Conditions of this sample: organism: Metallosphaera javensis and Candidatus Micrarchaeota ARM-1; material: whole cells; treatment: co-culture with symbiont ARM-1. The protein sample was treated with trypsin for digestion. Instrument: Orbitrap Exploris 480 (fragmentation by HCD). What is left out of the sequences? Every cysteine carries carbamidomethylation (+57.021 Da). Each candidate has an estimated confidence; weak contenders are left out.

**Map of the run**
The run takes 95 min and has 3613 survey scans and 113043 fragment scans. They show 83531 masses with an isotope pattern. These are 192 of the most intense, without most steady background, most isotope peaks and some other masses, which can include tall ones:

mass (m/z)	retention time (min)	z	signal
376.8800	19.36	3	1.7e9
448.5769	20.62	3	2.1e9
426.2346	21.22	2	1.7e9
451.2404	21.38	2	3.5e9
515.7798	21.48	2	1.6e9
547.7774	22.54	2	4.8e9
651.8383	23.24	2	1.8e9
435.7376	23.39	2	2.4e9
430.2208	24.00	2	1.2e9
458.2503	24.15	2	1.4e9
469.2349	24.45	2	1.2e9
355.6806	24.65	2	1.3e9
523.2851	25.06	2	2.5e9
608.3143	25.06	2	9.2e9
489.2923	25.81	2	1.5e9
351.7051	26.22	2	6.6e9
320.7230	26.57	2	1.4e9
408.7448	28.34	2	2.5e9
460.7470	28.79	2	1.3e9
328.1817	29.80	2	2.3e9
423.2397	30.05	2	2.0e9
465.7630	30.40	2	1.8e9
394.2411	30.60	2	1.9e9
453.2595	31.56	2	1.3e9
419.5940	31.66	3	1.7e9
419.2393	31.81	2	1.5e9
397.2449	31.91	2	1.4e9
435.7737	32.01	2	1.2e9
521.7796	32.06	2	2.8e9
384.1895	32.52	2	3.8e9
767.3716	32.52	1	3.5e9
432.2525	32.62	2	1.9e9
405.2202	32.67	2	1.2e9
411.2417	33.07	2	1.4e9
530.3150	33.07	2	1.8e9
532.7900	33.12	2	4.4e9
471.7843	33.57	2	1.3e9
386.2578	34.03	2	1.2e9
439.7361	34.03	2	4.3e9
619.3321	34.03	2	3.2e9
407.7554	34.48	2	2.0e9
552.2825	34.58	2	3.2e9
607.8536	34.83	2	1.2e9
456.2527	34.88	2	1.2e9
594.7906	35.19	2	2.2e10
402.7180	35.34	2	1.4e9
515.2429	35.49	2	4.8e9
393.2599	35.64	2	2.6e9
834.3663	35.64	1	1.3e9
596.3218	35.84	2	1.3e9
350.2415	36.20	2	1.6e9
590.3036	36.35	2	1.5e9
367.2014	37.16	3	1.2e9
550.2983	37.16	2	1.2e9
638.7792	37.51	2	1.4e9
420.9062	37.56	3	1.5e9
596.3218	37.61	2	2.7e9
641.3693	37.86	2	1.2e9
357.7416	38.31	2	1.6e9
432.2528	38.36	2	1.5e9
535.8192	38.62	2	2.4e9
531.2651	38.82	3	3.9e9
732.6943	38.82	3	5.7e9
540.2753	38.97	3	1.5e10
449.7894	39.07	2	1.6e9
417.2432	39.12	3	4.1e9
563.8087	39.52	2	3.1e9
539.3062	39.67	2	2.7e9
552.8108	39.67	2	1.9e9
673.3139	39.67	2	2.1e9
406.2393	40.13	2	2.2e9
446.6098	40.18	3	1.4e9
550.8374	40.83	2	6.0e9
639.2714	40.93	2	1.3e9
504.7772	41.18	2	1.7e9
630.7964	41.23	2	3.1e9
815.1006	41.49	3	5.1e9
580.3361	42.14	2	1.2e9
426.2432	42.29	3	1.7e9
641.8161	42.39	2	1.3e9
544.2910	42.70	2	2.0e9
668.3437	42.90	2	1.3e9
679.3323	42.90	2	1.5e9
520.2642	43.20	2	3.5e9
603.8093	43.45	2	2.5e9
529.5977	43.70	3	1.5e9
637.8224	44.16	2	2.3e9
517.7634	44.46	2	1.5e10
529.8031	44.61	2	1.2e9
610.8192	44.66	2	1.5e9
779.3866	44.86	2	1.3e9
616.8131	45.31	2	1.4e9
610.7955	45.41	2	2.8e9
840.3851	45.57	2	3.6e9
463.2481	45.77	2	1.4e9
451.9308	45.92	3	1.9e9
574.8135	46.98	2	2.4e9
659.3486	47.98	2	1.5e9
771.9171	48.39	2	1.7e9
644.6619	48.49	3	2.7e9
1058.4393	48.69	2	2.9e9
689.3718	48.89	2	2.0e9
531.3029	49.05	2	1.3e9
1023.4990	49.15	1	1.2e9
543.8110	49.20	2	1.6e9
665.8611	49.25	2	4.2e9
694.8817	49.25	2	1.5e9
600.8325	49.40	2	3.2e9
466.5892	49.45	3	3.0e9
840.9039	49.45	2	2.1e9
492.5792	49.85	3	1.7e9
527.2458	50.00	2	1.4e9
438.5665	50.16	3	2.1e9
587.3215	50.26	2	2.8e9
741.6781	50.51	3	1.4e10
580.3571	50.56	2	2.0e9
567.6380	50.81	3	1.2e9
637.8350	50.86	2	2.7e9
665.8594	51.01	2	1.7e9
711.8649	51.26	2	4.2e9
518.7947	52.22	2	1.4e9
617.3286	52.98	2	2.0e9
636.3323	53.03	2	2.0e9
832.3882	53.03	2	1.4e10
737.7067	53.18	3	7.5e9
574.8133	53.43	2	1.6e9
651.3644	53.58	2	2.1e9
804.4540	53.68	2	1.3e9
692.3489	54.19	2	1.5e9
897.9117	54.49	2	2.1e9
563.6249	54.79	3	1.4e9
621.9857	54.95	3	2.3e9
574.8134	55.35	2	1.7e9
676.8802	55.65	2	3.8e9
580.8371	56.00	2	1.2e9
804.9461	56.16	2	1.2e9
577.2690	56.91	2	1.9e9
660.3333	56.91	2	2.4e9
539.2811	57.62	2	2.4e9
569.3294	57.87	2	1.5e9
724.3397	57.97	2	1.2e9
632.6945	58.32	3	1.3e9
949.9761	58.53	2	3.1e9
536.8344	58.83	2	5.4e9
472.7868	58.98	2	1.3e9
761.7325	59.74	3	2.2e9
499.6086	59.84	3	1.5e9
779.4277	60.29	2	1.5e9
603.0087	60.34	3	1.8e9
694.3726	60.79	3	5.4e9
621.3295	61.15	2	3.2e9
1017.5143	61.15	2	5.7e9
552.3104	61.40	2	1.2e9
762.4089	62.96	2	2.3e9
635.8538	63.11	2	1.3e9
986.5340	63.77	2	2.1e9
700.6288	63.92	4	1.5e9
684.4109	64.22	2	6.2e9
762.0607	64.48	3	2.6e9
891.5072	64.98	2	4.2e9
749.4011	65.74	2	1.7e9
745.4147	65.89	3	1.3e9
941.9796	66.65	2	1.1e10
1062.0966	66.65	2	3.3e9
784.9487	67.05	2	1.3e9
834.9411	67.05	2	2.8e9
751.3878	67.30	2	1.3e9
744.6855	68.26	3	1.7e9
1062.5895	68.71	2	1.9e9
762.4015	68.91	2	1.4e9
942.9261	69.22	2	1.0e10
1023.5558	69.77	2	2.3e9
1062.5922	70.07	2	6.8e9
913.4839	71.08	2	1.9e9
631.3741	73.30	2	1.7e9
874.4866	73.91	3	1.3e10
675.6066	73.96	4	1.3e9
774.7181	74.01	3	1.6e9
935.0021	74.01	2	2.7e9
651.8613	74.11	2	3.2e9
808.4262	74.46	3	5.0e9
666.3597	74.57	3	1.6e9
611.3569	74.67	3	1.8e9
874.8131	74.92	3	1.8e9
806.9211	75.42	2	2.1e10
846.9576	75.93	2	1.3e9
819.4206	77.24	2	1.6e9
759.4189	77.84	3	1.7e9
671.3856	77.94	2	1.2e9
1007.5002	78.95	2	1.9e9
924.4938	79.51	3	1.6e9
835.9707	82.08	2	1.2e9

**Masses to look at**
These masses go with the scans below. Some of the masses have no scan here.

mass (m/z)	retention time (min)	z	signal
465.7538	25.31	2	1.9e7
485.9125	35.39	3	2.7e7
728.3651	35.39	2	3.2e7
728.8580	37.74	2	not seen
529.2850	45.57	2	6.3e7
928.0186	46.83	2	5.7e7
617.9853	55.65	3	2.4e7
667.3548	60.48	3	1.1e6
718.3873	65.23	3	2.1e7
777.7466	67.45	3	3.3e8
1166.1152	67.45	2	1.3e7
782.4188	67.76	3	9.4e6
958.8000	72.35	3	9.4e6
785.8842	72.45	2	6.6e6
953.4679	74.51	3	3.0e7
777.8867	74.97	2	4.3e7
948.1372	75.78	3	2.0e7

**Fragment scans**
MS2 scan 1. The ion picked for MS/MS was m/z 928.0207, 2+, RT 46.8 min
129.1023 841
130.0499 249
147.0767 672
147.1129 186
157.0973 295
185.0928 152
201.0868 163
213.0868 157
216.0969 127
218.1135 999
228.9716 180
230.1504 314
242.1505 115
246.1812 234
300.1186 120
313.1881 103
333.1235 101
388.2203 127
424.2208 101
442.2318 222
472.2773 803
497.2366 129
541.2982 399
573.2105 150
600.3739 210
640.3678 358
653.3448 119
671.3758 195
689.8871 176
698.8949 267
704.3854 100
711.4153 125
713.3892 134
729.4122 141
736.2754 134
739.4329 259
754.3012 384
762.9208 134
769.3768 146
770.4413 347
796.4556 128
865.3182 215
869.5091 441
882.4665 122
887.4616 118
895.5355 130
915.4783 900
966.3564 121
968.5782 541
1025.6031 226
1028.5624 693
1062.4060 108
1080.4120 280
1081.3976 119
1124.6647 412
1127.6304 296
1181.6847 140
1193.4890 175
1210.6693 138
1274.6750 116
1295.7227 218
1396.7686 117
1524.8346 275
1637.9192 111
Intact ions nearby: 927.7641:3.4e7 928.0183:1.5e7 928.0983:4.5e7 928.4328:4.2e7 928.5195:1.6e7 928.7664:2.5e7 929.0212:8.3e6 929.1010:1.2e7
Plausible peptides:
1. TKPGSTVVVVGVGNTAGIAQ | firm
Identified fragments: y_1 at 147.0767, y_2 at 218.1135, y_4 at 388.2203, y_10 at 887.4616, b_2 at 230.1504, b_7 at 671.3758, b_8 at 770.4413, b_9 at 869.5091, b_10 at 968.5782, b_11 at 1025.6031, b_12 at 1124.6647, b_13 at 1181.6847, b_14 at 1295.7227, b_15 at 1396.7686, b_15²⁺ at 698.8949, b_17 at 1524.8346, b_17²⁺ at 762.9208, b_18 at 1637.9192, y_1-NH3 at 130.0499, y_2-NH3 at 201.0868, y_3-H2O at 313.1881, y_5-NH3 at 442.2318, b_15-H2O²⁺ at 689.8871, internal-AGI at 242.1505, internal-PGSTVV at 541.2982
Apparently also in the isolation window: SPDGSEYETNLENAM(+15.99)VIGEEKPEVK (3+), giving y_1 at 147.1129, b_2 at 185.0928, y_2 at 246.1812, b_3 at 300.1186, y_4 at 472.2773, y_5 at 600.3739, y_6 at 729.4122, b_7 at 736.2754, b_8 at 865.3182, y_8 at 915.4783, y_9 at 1028.5624, b_10 at 1080.4120, y_10 at 1127.6304, b_11 at 1193.4890, y_11 at 1274.6750

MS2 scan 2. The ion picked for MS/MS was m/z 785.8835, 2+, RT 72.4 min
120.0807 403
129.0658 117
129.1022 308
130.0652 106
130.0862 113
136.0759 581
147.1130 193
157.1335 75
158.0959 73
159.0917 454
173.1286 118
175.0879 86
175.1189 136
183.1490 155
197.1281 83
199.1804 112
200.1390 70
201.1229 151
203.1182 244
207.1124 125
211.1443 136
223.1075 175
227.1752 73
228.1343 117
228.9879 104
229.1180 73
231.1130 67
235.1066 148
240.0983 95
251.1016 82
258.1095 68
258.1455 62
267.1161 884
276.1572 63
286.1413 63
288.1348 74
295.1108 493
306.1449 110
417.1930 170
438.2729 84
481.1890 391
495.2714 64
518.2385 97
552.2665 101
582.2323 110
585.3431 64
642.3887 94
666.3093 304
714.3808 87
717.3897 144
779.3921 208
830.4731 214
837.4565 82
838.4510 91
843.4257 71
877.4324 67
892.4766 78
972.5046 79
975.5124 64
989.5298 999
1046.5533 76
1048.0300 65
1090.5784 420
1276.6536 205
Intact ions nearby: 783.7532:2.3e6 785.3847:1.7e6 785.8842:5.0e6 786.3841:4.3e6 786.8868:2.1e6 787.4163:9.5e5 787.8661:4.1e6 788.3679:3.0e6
Plausible peptides:
1. M(+15.99)FWTPLINFEEK | firm
Identified fragments: y_1 at 147.1130, y_2 at 276.1572, y_4 at 552.2665, y_5 at 666.3093, y_6 at 779.3921, y_7 at 892.4766, y_8 at 989.5298, y_8²⁺ at 495.2714, y_9 at 1090.5784, y_10 at 1276.6536, b_2 at 295.1108, b_3 at 481.1890, b_4 at 582.2323, y_1-H2O at 129.1022, y_1-NH3 at 130.0862, y_2-H2O at 258.1455, y_8-NH3 at 972.5046, b_2-CH4SO at 231.1130, b_3-CH4SO at 417.1930, b_4-CH4SO at 518.2385, a_2 at 267.1161, internal-PL-CO at 183.1490, internal-LI-CO at 199.1804, internal-IN-CO at 200.1390, internal-PL at 211.1443, internal-LI at 227.1752, internal-IN at 228.1343, internal-WT at 288.1348, internal-PLIN at 438.2729, internal-PLINF at 585.3431, internal-PLINFE at 714.3808, immonium F at 120.0807, immonium W at 159.0917

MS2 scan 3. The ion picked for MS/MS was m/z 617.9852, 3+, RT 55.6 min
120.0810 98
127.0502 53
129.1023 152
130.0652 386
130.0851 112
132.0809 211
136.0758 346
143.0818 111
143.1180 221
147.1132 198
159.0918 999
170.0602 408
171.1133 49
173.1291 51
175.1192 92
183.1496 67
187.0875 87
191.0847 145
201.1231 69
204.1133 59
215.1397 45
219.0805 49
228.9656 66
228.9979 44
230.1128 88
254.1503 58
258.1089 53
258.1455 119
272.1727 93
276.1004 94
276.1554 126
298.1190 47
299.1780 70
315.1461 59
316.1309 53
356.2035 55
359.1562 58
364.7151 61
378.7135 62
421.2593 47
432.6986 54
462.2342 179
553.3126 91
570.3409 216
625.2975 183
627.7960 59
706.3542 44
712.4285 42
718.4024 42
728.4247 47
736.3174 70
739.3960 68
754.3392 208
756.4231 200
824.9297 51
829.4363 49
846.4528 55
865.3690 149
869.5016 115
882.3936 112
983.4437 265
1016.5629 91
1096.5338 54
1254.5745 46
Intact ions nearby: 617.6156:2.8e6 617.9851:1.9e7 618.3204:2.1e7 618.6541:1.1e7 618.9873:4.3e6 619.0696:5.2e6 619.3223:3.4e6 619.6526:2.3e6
Plausible peptides:
1. WQK(+14.02)LWLTQEYWEK | good
Identified fragments: y_1 at 147.1132, y_2 at 276.1554, y_3 at 462.2342, y_4 at 625.2975, y_5 at 754.3392, y_6 at 882.3936, y_7 at 983.4437, y_8 at 1096.5338, b_2 at 315.1461, b_4 at 570.3409, b_5 at 756.4231, b_5²⁺ at 378.7135, b_6 at 869.5016, y_1-H2O at 129.1023, y_1-NH3 at 130.0851, y_2-H2O at 258.1455, y_6-NH3 at 865.3690, y_6-H2O²⁺ at 432.6986, y_12-NH3²⁺ at 824.9297, b_2-NH3 at 298.1190, b_4-NH3 at 553.3126, b_5-NH3 at 739.3960, a_5 at 728.4247, internal-LT at 215.1397, internal-TQ at 230.1128, internal-QE at 258.1089, internal-WE at 316.1309, internal-TQE at 359.1562, immonium Y at 136.0758, immonium W at 159.0918

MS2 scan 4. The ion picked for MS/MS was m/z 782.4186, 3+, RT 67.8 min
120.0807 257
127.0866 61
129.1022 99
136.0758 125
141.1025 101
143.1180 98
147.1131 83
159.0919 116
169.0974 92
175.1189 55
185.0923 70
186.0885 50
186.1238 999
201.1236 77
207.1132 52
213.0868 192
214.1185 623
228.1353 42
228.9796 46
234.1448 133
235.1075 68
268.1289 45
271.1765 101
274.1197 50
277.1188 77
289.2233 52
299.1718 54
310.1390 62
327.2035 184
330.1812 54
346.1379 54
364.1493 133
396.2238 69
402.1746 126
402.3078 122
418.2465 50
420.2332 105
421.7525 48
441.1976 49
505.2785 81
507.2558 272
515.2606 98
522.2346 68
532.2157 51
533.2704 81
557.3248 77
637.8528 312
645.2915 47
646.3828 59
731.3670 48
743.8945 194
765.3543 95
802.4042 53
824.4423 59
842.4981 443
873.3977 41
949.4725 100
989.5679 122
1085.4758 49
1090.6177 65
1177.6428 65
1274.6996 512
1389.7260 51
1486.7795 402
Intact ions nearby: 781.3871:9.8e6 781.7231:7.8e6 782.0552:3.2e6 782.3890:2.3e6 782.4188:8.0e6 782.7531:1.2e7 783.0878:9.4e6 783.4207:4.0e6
Plausible peptides:
1. NVISFAGGLPDPSTFPVEDIK(+14.02)K | good
Identified fragments: y_1 at 147.1131, y_2 at 289.2233, y_3 at 402.3078, y_5 at 646.3828, y_7 at 842.4981, y_7²⁺ at 421.7525, y_8 at 989.5679, y_9 at 1090.6177, y_10 at 1177.6428, y_11 at 1274.6996, y_11²⁺ at 637.8528, y_12 at 1389.7260, y_13 at 1486.7795, y_13²⁺ at 743.8945, b_2 at 214.1185, b_3 at 327.2035, y_1-H2O at 129.1022, b_4-H2O at 396.2238, a_2 at 186.1238, internal-PS at 185.0923, internal-AGG at 186.0885, internal-IS at 201.1236, internal-SF-CO at 207.1132, internal-PD at 213.0868, internal-GGL at 228.1353, internal-SF at 235.1075, internal-AGGL at 299.1718, internal-PDP at 310.1390, internal-PVED at 441.1976, internal-PDPSTF at 645.2915, immonium F at 120.0807

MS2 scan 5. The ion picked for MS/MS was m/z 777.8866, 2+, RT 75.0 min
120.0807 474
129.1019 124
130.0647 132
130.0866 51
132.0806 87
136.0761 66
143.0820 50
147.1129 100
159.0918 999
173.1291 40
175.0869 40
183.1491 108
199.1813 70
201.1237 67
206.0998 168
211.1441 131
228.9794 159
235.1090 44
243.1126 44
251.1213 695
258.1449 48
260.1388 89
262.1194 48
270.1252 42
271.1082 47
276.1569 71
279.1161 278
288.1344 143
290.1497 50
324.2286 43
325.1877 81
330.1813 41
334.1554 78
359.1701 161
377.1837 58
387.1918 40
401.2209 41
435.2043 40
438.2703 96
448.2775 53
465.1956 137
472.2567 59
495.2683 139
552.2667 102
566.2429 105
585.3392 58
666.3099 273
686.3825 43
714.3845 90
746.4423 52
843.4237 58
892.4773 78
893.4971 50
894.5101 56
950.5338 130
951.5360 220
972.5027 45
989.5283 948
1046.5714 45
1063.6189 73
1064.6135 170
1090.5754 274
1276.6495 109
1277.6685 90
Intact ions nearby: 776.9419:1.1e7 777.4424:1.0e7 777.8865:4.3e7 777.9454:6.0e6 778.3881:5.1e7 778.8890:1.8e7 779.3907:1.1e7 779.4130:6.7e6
Relative to scan 2, the neutral mass is about 15.99 Da lighter. Recurring here: that scan's y_2, y_4, y_5, y_7, y_8, y_8²⁺, y_9 and y_10. Moved by the same mass: that scan's b_2 to 279.1161, b_3 to 465.1956, b_4 to 566.2429.
Plausible peptides:
1. MFWTPLINFEEK | firm
Identified fragments: y_1 at 147.1129, y_2 at 276.1569, y_4 at 552.2667, y_5 at 666.3099, y_7 at 892.4773, y_8 at 989.5283, y_8²⁺ at 495.2683, y_9 at 1090.5754, y_10 at 1276.6495, b_2 at 279.1161, b_3 at 465.1956, b_4 at 566.2429, y_1-H2O at 129.1019, y_1-NH3 at 130.0866, y_2-H2O at 258.1449, y_3-H2O at 387.1918, y_8-NH3 at 972.5027, a_2 at 251.1213, internal-PL-CO at 183.1491, internal-PL at 211.1441, internal-WT-CO at 260.1388, internal-NF at 262.1194, internal-WT-H2O at 270.1252, internal-WT at 288.1344, internal-PLI at 324.2286, internal-FW at 334.1554, internal-FWT at 435.2043, internal-PLIN at 438.2703, internal-PLINF at 585.3392, internal-PLINFE at 714.3845, immonium F at 120.0807, immonium W at 159.0918

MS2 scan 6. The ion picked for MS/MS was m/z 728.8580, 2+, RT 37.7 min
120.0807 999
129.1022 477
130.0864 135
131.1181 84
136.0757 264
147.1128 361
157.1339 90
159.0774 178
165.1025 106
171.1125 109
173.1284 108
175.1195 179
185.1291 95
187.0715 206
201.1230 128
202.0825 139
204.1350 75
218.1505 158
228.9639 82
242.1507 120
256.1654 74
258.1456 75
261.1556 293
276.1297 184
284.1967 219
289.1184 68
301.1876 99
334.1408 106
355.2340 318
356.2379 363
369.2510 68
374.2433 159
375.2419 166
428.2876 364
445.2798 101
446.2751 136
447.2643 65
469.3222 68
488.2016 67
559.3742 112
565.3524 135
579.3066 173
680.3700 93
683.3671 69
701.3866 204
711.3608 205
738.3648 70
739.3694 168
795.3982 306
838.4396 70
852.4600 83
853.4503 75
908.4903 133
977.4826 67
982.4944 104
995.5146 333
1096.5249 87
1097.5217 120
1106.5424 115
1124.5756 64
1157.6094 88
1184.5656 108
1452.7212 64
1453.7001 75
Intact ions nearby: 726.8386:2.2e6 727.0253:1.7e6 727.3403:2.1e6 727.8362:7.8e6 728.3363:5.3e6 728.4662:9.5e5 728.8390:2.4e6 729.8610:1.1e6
Plausible peptides:
1. DAFQSIN(+0.98)DHPLAK | firm
Identified fragments: y_1 at 147.1128, y_2 at 218.1505, y_4 at 428.2876, y_5 at 565.3524, y_6 at 680.3700, y_7 at 795.3982, y_8 at 908.4903, y_9 at 995.5146, b_2 at 187.0715, b_3 at 334.1408, y_1-H2O at 129.1022, y_1-NH3 at 130.0864, y_2-NH3 at 201.1230, y_10-NH3 at 1106.5424, a_2 at 159.0774, immonium F at 120.0807

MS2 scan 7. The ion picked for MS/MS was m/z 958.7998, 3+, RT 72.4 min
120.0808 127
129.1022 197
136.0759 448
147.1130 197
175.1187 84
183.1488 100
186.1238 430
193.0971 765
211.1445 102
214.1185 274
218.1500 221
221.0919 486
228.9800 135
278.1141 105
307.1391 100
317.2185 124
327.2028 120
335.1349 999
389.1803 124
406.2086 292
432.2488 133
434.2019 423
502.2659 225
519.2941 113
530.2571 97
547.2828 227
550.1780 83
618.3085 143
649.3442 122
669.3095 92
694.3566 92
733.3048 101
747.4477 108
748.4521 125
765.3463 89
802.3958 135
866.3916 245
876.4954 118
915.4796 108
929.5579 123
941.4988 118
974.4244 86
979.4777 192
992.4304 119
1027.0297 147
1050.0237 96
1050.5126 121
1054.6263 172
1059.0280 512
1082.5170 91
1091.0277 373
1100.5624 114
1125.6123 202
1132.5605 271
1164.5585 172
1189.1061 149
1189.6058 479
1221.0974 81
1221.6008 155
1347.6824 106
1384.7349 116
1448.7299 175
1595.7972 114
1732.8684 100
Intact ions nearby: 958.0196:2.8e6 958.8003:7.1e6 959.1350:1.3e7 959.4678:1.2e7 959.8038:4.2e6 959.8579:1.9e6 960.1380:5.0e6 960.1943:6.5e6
Plausible peptides:
1. GYNVLFPM(+15.99)GFHFTGTPIITM(+15.99)ADDVAK | firm
Identified fragments: y_1 at 147.1130, y_2 at 218.1500, y_3 at 317.2185, y_4 at 432.2488, y_6 at 618.3085, y_7 at 765.3463, y_8 at 866.3916, y_9 at 979.4777, y_11 at 1189.6058, y_13 at 1347.6824, y_14 at 1448.7299, y_15 at 1595.7972, y_16 at 1732.8684, y_20²⁺ at 1091.0277, y_22²⁺ at 1221.0974, b_2 at 221.0919, b_3 at 335.1349, b_4 at 434.2019, b_5 at 547.2828, b_6 at 694.3566, b_21²⁺ at 1164.5585, y_1-H2O at 129.1022, y_8-CH4SO at 802.3958, y_9-CH4SO at 915.4796, y_11-CH4SO at 1125.6123, y_14-CH4SO at 1384.7349, y_20-CH4SO²⁺ at 1059.0280, y_20-NH3²⁺ at 1082.5170, y_22-CH4SO²⁺ at 1189.1061, b_5-NH3 at 530.2571, a_2 at 193.0971, a_3 at 307.1391, a_4 at 406.2086, a_5 at 519.2941, internal-PI-CO at 183.1488, internal-NV-CO at 186.1238, internal-PI at 211.1445, internal-NV at 214.1185, internal-YN at 278.1141, internal-NVL at 327.2028, immonium F at 120.0808, immonium Y at 136.0759, y_22²⁺ 13C at 1221.6008

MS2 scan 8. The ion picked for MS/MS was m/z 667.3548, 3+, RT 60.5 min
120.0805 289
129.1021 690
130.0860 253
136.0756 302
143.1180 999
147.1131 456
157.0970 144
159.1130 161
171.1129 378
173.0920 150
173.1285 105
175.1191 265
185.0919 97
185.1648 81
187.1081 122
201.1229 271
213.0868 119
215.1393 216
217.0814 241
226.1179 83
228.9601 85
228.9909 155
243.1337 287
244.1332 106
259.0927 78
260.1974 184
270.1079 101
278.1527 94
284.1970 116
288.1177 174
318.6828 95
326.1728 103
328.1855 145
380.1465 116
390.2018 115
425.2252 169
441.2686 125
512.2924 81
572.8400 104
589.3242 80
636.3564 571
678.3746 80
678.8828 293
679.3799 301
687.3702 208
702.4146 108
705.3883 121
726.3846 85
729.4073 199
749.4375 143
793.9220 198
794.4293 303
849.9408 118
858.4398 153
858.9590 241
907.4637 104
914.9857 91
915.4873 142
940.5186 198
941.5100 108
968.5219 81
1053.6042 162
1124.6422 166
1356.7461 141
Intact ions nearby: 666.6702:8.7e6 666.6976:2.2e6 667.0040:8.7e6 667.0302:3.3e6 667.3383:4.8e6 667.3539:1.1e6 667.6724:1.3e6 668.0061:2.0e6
Plausible peptides:
1. GVSVAESM(+15.99)VALTLVDHSLR | firm
Identified fragments: y_1 at 175.1191, y_4 at 512.2924, y_6 at 726.3846, y_8 at 940.5186, y_9 at 1053.6042, y_10 at 1124.6422, y_14²⁺ at 793.9220, b_2 at 157.0970, b_3 at 244.1332, b_3-H2O at 226.1179, a_2 at 129.1021, y_14²⁺ 13C at 794.4293

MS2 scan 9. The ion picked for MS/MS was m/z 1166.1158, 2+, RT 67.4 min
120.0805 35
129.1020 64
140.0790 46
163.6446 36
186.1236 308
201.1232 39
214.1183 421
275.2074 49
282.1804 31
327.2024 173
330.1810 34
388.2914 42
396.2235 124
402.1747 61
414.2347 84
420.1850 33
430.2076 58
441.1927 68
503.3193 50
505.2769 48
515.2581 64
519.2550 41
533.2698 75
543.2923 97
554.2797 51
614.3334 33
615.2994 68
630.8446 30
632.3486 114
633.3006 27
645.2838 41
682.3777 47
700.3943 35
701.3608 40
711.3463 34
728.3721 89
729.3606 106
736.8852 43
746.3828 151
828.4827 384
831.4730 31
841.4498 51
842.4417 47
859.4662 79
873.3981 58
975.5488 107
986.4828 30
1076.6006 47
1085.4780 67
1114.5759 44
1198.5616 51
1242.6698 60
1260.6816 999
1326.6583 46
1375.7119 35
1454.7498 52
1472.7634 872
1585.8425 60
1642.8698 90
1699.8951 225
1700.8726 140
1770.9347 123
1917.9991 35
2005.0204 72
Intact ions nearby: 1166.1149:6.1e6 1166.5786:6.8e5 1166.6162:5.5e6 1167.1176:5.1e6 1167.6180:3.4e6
Relative to scan 4, this peptide measures about 14.02 Da lighter. The peaks in common include that scan's b_2 and b_3. Moved by the same mass: that scan's y_2 to 275.2074, y_3 to 388.2914, y_7 to 828.4827, y_8 to 975.5488, y_9 to 1076.6006.
Plausible peptides:
1. NVISFAGGLPDPSTFPVEDIKK | firm
Identified fragments: y_2 at 275.2074, y_3 at 388.2914, y_4 at 503.3193, y_7 at 828.4827, y_8 at 975.5488, y_9 at 1076.6006, y_11 at 1260.6816, y_11²⁺ at 630.8446, y_12 at 1375.7119, y_13 at 1472.7634, y_13²⁺ at 736.8852, y_14 at 1585.8425, y_15 at 1642.8698, y_17 at 1770.9347, y_18 at 1917.9991, y_19 at 2005.0204, b_2 at 214.1183, b_3 at 327.2024, b_4 at 414.2347, b_8 at 746.3828, b_9 at 859.4662, y_1-H2O at 129.1020, y_11-H2O at 1242.6698, y_13-H2O at 1454.7498, b_4-H2O at 396.2235, b_5-H2O at 543.2923, b_6-H2O at 614.3334, b_8-H2O at 728.3721, b_8-NH3 at 729.3606, b_9-H2O at 841.4498, b_9-NH3 at 842.4417, a_2 at 186.1236, a_9 at 831.4730, internal-IS at 201.1232, internal-PVEDI at 554.2797, internal-PDPSTF at 645.2838, internal-PVEDIK at 682.3777, immonium F at 120.0805

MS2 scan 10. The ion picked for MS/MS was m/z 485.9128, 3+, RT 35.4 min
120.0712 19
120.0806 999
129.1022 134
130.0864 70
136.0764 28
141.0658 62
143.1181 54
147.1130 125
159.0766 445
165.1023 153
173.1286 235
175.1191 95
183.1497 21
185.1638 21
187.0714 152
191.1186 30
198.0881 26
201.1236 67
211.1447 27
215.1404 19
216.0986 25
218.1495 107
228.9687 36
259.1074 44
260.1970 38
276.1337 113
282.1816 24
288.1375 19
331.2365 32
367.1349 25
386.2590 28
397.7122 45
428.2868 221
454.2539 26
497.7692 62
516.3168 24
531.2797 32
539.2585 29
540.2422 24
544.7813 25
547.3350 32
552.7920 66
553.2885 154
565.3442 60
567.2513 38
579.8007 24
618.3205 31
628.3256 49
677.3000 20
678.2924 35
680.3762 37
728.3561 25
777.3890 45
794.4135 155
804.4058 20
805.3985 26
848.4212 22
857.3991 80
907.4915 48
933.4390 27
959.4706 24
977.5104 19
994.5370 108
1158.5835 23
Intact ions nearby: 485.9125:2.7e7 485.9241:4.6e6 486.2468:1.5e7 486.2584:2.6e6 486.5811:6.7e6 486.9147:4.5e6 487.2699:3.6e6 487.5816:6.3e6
Relative to scan 6, the neutral mass is about 0.98 Da lighter. Recurring here: scan 6's b_2, y_1, y_2, y_4, y_5 and y_6. Moved by the same mass: that scan's y_7 to 794.4135, y_8 to 907.4915, y_9 to 994.5370.
Plausible peptides:
1. DAFQSINDHPLAK | firm
Identified fragments: y_1 at 147.1130, y_2 at 218.1495, y_3 at 331.2365, y_4 at 428.2868, y_5 at 565.3442, y_6 at 680.3762, y_7 at 794.4135, y_7²⁺ at 397.7122, y_8 at 907.4915, y_8²⁺ at 454.2539, y_9 at 994.5370, y_9²⁺ at 497.7692, b_2 at 187.0714, y_1-H2O at 129.1022, y_1-NH3 at 130.0864, y_2-NH3 at 201.1236, y_7-NH3 at 777.3890, y_9-NH3 at 977.5104, y_10-H2O²⁺ at 552.7920, y_10-NH3²⁺ at 553.2885, a_2 at 159.0766, internal-PL-CO at 183.1497, internal-QS-H2O at 198.0881, internal-PL at 211.1447, internal-QS at 216.0986, internal-FQ at 276.1337, internal-PLA at 282.1816, internal-NDH at 367.1349, immonium F at 120.0806

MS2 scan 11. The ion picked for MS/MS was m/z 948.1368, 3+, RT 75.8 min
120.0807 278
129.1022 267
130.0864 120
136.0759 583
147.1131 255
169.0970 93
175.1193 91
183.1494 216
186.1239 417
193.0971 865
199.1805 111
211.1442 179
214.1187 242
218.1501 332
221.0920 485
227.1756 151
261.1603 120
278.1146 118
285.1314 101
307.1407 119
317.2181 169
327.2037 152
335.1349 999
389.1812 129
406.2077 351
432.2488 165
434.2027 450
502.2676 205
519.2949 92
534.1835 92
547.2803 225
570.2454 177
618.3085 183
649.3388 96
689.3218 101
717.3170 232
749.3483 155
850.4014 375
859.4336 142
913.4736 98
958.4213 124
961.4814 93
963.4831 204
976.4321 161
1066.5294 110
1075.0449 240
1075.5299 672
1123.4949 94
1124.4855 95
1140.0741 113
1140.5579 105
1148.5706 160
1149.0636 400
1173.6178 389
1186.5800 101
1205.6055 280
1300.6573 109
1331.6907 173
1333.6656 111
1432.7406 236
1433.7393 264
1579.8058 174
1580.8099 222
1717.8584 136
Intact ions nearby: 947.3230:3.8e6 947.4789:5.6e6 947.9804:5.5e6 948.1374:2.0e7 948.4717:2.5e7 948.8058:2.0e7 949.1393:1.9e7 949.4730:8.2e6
Compared with scan 7, the neutral mass is about 31.99 Da lighter. Recurring here: scan 7's b_2, b_3, b_4, y_1, y_2, y_3, y_4 and y_6. Moved by the same mass, divided by the ion's charge: scan 7's b_21²⁺ to 1148.5706.
Plausible peptides:
1. GYNVLFPMGFHFTGTPIITMADDVAK | firm
Identified fragments: y_1 at 147.1131, y_2 at 218.1501, y_3 at 317.2181, y_4 at 432.2488, y_6 at 618.3085, y_7 at 749.3483, y_8 at 850.4014, y_9 at 963.4831, y_11 at 1173.6178, y_13 at 1331.6907, y_14 at 1432.7406, y_15 at 1579.8058, b_2 at 221.0920, b_3 at 335.1349, b_4 at 434.2027, b_21²⁺ at 1148.5706, y_1-H2O at 129.1022, y_1-NH3 at 130.0864, a_2 at 193.0971, a_3 at 307.1407, a_4 at 406.2077, internal-PI-CO at 183.1494, internal-NV-CO at 186.1239, internal-II-CO at 199.1805, internal-PI at 211.1442, internal-NV at 214.1187, internal-II at 227.1756, internal-LF at 261.1603, internal-YN at 278.1146, internal-NVL at 327.2037, internal-PMGFHF at 717.3170, immonium F at 120.0807, immonium Y at 136.0759, b_21²⁺ 13C at 1149.0636, y_14 13C at 1433.7393, y_15 13C at 1580.8099

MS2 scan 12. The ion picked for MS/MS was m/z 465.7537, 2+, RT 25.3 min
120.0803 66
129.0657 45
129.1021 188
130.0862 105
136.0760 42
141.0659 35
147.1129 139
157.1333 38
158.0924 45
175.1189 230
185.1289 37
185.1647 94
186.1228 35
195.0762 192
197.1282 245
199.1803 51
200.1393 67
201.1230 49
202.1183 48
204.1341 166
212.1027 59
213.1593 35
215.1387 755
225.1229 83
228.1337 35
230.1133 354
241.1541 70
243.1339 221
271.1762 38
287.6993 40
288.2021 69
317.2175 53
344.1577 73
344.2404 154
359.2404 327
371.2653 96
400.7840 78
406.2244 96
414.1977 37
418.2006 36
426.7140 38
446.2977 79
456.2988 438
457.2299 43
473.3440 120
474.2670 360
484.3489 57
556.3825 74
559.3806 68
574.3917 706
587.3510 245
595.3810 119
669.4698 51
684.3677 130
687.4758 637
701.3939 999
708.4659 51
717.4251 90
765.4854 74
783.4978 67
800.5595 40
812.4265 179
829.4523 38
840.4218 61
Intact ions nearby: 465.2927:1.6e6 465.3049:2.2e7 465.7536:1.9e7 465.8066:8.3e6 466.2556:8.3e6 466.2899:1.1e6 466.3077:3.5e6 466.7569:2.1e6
Plausible peptides:
1. TQNIDALR | firm
Identified fragments: y_1 at 175.1189, y_2 at 288.2021, y_3 at 359.2404, y_4 at 474.2670, y_5 at 587.3510, y_6 at 701.3939, y_7 at 829.4523, b_2 at 230.1133, b_3 at 344.1577, y_1-NH3 at 158.0924, y_2-NH3 at 271.1762, y_6-NH3 at 684.3677, y_7-NH3 at 812.4265, y_7-H2O²⁺ at 406.2244, b_2-H2O at 212.1027, a_2 at 202.1183, internal-NIDA at 414.1977

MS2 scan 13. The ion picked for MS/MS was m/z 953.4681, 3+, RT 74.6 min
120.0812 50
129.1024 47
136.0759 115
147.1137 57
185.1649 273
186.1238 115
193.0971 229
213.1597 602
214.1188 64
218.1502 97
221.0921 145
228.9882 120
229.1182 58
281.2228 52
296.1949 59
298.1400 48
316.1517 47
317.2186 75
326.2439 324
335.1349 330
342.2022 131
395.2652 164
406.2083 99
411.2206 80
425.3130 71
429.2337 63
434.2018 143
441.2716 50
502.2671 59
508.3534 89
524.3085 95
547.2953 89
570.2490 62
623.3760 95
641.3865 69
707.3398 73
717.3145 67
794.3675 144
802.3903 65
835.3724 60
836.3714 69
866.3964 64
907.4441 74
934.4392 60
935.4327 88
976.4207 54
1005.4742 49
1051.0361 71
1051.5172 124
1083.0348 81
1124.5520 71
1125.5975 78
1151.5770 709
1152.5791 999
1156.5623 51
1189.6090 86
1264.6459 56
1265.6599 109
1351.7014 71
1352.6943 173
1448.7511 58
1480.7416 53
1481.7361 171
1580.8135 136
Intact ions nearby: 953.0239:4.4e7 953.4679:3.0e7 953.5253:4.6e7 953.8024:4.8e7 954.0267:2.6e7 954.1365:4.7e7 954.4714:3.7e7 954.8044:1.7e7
Compared with scan 7, the neutral mass is about 16.00 Da lighter. Shared peaks include scan 7's b_4, b_5, y_1, y_2, y_3, y_8, y_11 and y_14. Shifted by that mass, divided by the ion's charge: that scan's b_21²⁺ to 1156.5623, y_20²⁺ to 1083.0348.
Plausible peptides:
1. GYNVLFPMGFHFTGTPIITM(+15.99)ADDVAK | good
Identified fragments: y_1 at 147.1137, y_2 at 218.1502, y_3 at 317.2186, y_8 at 866.3964, y_11 at 1189.6090, y_14 at 1448.7511, y_20²⁺ at 1083.0348, b_2 at 221.0921, b_3 at 335.1349, b_4 at 434.2018, b_5 at 547.2953, b_21²⁺ at 1156.5623, y_1-H2O at 129.1024, y_8-CH4SO at 802.3903, a_2 at 193.0971, a_4 at 406.2083, internal-PMGFH at 570.2490, internal-PMGFHF at 717.3145, immonium F at 120.0812, immonium Y at 136.0759
Apparently also in the isolation window: LVIVESLPFISCTEVAK (2+), giving b_2 at 213.1597, b_3 at 326.2439, b_4 at 425.3130, b_6 at 641.3865, y_6 at 707.3398, y_7 at 794.3675, y_10 at 1151.5770, y_12 at 1351.7014, y_13 at 1480.7416

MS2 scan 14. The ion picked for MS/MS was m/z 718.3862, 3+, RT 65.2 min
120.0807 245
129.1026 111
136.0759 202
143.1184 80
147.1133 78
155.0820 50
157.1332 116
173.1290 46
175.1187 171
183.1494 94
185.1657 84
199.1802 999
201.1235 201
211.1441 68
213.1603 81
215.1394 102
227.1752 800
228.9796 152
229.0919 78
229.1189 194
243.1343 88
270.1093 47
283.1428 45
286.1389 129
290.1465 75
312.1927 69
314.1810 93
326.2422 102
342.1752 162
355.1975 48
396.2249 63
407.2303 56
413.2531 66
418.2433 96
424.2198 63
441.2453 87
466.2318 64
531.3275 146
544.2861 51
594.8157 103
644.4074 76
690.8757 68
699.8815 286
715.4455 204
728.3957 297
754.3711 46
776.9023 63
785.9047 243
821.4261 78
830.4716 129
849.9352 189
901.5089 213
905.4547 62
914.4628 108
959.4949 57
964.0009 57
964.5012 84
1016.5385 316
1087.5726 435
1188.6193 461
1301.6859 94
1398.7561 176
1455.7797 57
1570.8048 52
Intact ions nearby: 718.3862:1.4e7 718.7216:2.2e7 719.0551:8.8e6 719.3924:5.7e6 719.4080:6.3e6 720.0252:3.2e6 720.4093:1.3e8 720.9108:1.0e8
Plausible peptides: unidentified

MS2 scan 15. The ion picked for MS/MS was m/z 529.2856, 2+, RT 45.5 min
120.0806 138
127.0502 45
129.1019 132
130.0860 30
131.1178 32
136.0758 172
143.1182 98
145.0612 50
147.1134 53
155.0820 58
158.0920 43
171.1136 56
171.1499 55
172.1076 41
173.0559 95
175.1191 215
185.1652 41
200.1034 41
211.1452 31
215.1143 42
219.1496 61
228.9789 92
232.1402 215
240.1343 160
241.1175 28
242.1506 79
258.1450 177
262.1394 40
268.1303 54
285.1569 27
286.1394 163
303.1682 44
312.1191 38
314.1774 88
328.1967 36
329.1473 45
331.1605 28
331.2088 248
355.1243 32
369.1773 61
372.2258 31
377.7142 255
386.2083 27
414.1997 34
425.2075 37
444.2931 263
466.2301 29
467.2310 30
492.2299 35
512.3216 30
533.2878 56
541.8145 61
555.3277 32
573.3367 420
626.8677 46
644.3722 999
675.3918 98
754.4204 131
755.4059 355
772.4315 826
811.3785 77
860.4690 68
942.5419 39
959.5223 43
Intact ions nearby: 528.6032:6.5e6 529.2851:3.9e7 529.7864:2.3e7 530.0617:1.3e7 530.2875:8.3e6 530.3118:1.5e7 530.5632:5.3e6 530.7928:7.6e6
Plausible peptides:
1. NGIEAEIVGR | firm
Identified fragments: y_1 at 175.1191, y_2 at 232.1402, y_3 at 331.2088, y_4 at 444.2931, y_5 at 573.3367, y_6 at 644.3722, b_3 at 285.1569, b_4 at 414.1997, y_1-NH3 at 158.0920, y_2-NH3 at 215.1143, y_5-H2O at 555.3277, y_7-H2O at 755.4059, b_3-NH3 at 268.1303, internal-GI-CO at 143.1182, internal-GI at 171.1136

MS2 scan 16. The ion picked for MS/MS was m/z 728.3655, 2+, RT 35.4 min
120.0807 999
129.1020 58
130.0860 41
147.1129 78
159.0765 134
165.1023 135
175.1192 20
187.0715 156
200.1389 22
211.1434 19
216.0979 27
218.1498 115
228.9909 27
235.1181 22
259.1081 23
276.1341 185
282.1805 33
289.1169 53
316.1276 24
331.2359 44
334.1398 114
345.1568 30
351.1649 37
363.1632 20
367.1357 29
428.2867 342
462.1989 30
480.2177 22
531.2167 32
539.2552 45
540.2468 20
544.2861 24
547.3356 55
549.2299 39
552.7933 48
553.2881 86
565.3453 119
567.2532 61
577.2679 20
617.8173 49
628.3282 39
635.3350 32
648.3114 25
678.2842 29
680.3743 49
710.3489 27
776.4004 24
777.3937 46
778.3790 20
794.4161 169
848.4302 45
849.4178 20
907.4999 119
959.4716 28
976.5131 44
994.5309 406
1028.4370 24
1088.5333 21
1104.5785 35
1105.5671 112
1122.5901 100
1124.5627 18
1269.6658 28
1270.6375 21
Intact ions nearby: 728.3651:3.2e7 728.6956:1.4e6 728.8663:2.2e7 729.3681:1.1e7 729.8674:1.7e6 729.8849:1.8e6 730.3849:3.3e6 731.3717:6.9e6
Same neutral mass as scan 10, at another charge and at about the same time. The peaks in common include that scan's y_2, y_3, y_4, y_5, y_6, y_7, y_8 and y_9.
Plausible peptides:
1. DAFQSINDHPLAK | firm
Identified fragments: y_1 at 147.1129, y_2 at 218.1498, y_3 at 331.2359, y_4 at 428.2867, y_5 at 565.3453, y_6 at 680.3743, y_7 at 794.4161, y_8 at 907.4999, y_9 at 994.5309, y_10 at 1122.5901, y_11 at 1269.6658, y_11²⁺ at 635.3350, b_2 at 187.0715, b_3 at 334.1398, b_4 at 462.1989, b_5 at 549.2299, b_9 at 1028.4370, y_1-H2O at 129.1020, y_1-NH3 at 130.0860, y_2-H2O at 200.1389, y_7-H2O at 776.4004, y_7-NH3 at 777.3937, y_9-H2O at 976.5131, y_10-H2O at 1104.5785, y_10-NH3 at 1105.5671, y_10-H2O²⁺ at 552.7933, y_10-NH3²⁺ at 553.2881, b_3-H2O at 316.1276, b_5-H2O at 531.2167, a_2 at 159.0765, internal-PL at 211.1434, internal-QS at 216.0979, internal-HP at 235.1181, internal-FQ at 276.1341, internal-PLA at 282.1805, internal-NDH at 367.1357, internal-INDH at 480.2177, immonium F at 120.0807

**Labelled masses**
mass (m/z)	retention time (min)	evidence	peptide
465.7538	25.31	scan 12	TQNIDALR
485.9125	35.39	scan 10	DAFQSINDHPLAK
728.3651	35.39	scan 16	DAFQSINDHPLAK
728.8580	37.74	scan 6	DAFQSIN(+0.98)DHPLAK
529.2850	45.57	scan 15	NGIEAEIVGR
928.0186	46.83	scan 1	TKPGSTVVVVGVGNTAGIAQ
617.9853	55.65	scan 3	WQK(+14.02)LWLTQEYWEK
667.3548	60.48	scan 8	GVSVAESM(+15.99)VALTLVDHSLR
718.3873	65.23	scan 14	no label
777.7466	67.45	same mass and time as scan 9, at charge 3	NVISFAGGLPDPSTFPVEDIKK
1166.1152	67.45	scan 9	NVISFAGGLPDPSTFPVEDIKK
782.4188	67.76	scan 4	NVISFAGGLPDPSTFPVEDIK(+14.02)K
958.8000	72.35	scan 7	GYNVLFPM(+15.99)GFHFTGTPIITM(+15.99)ADDVAK
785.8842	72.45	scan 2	M(+15.99)FWTPLINFEEK
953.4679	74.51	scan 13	GYNVLFPMGFHFTGTPIITM(+15.99)ADDVAK
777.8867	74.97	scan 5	MFWTPLINFEEK
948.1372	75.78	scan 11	GYNVLFPMGFHFTGTPIITMADDVAK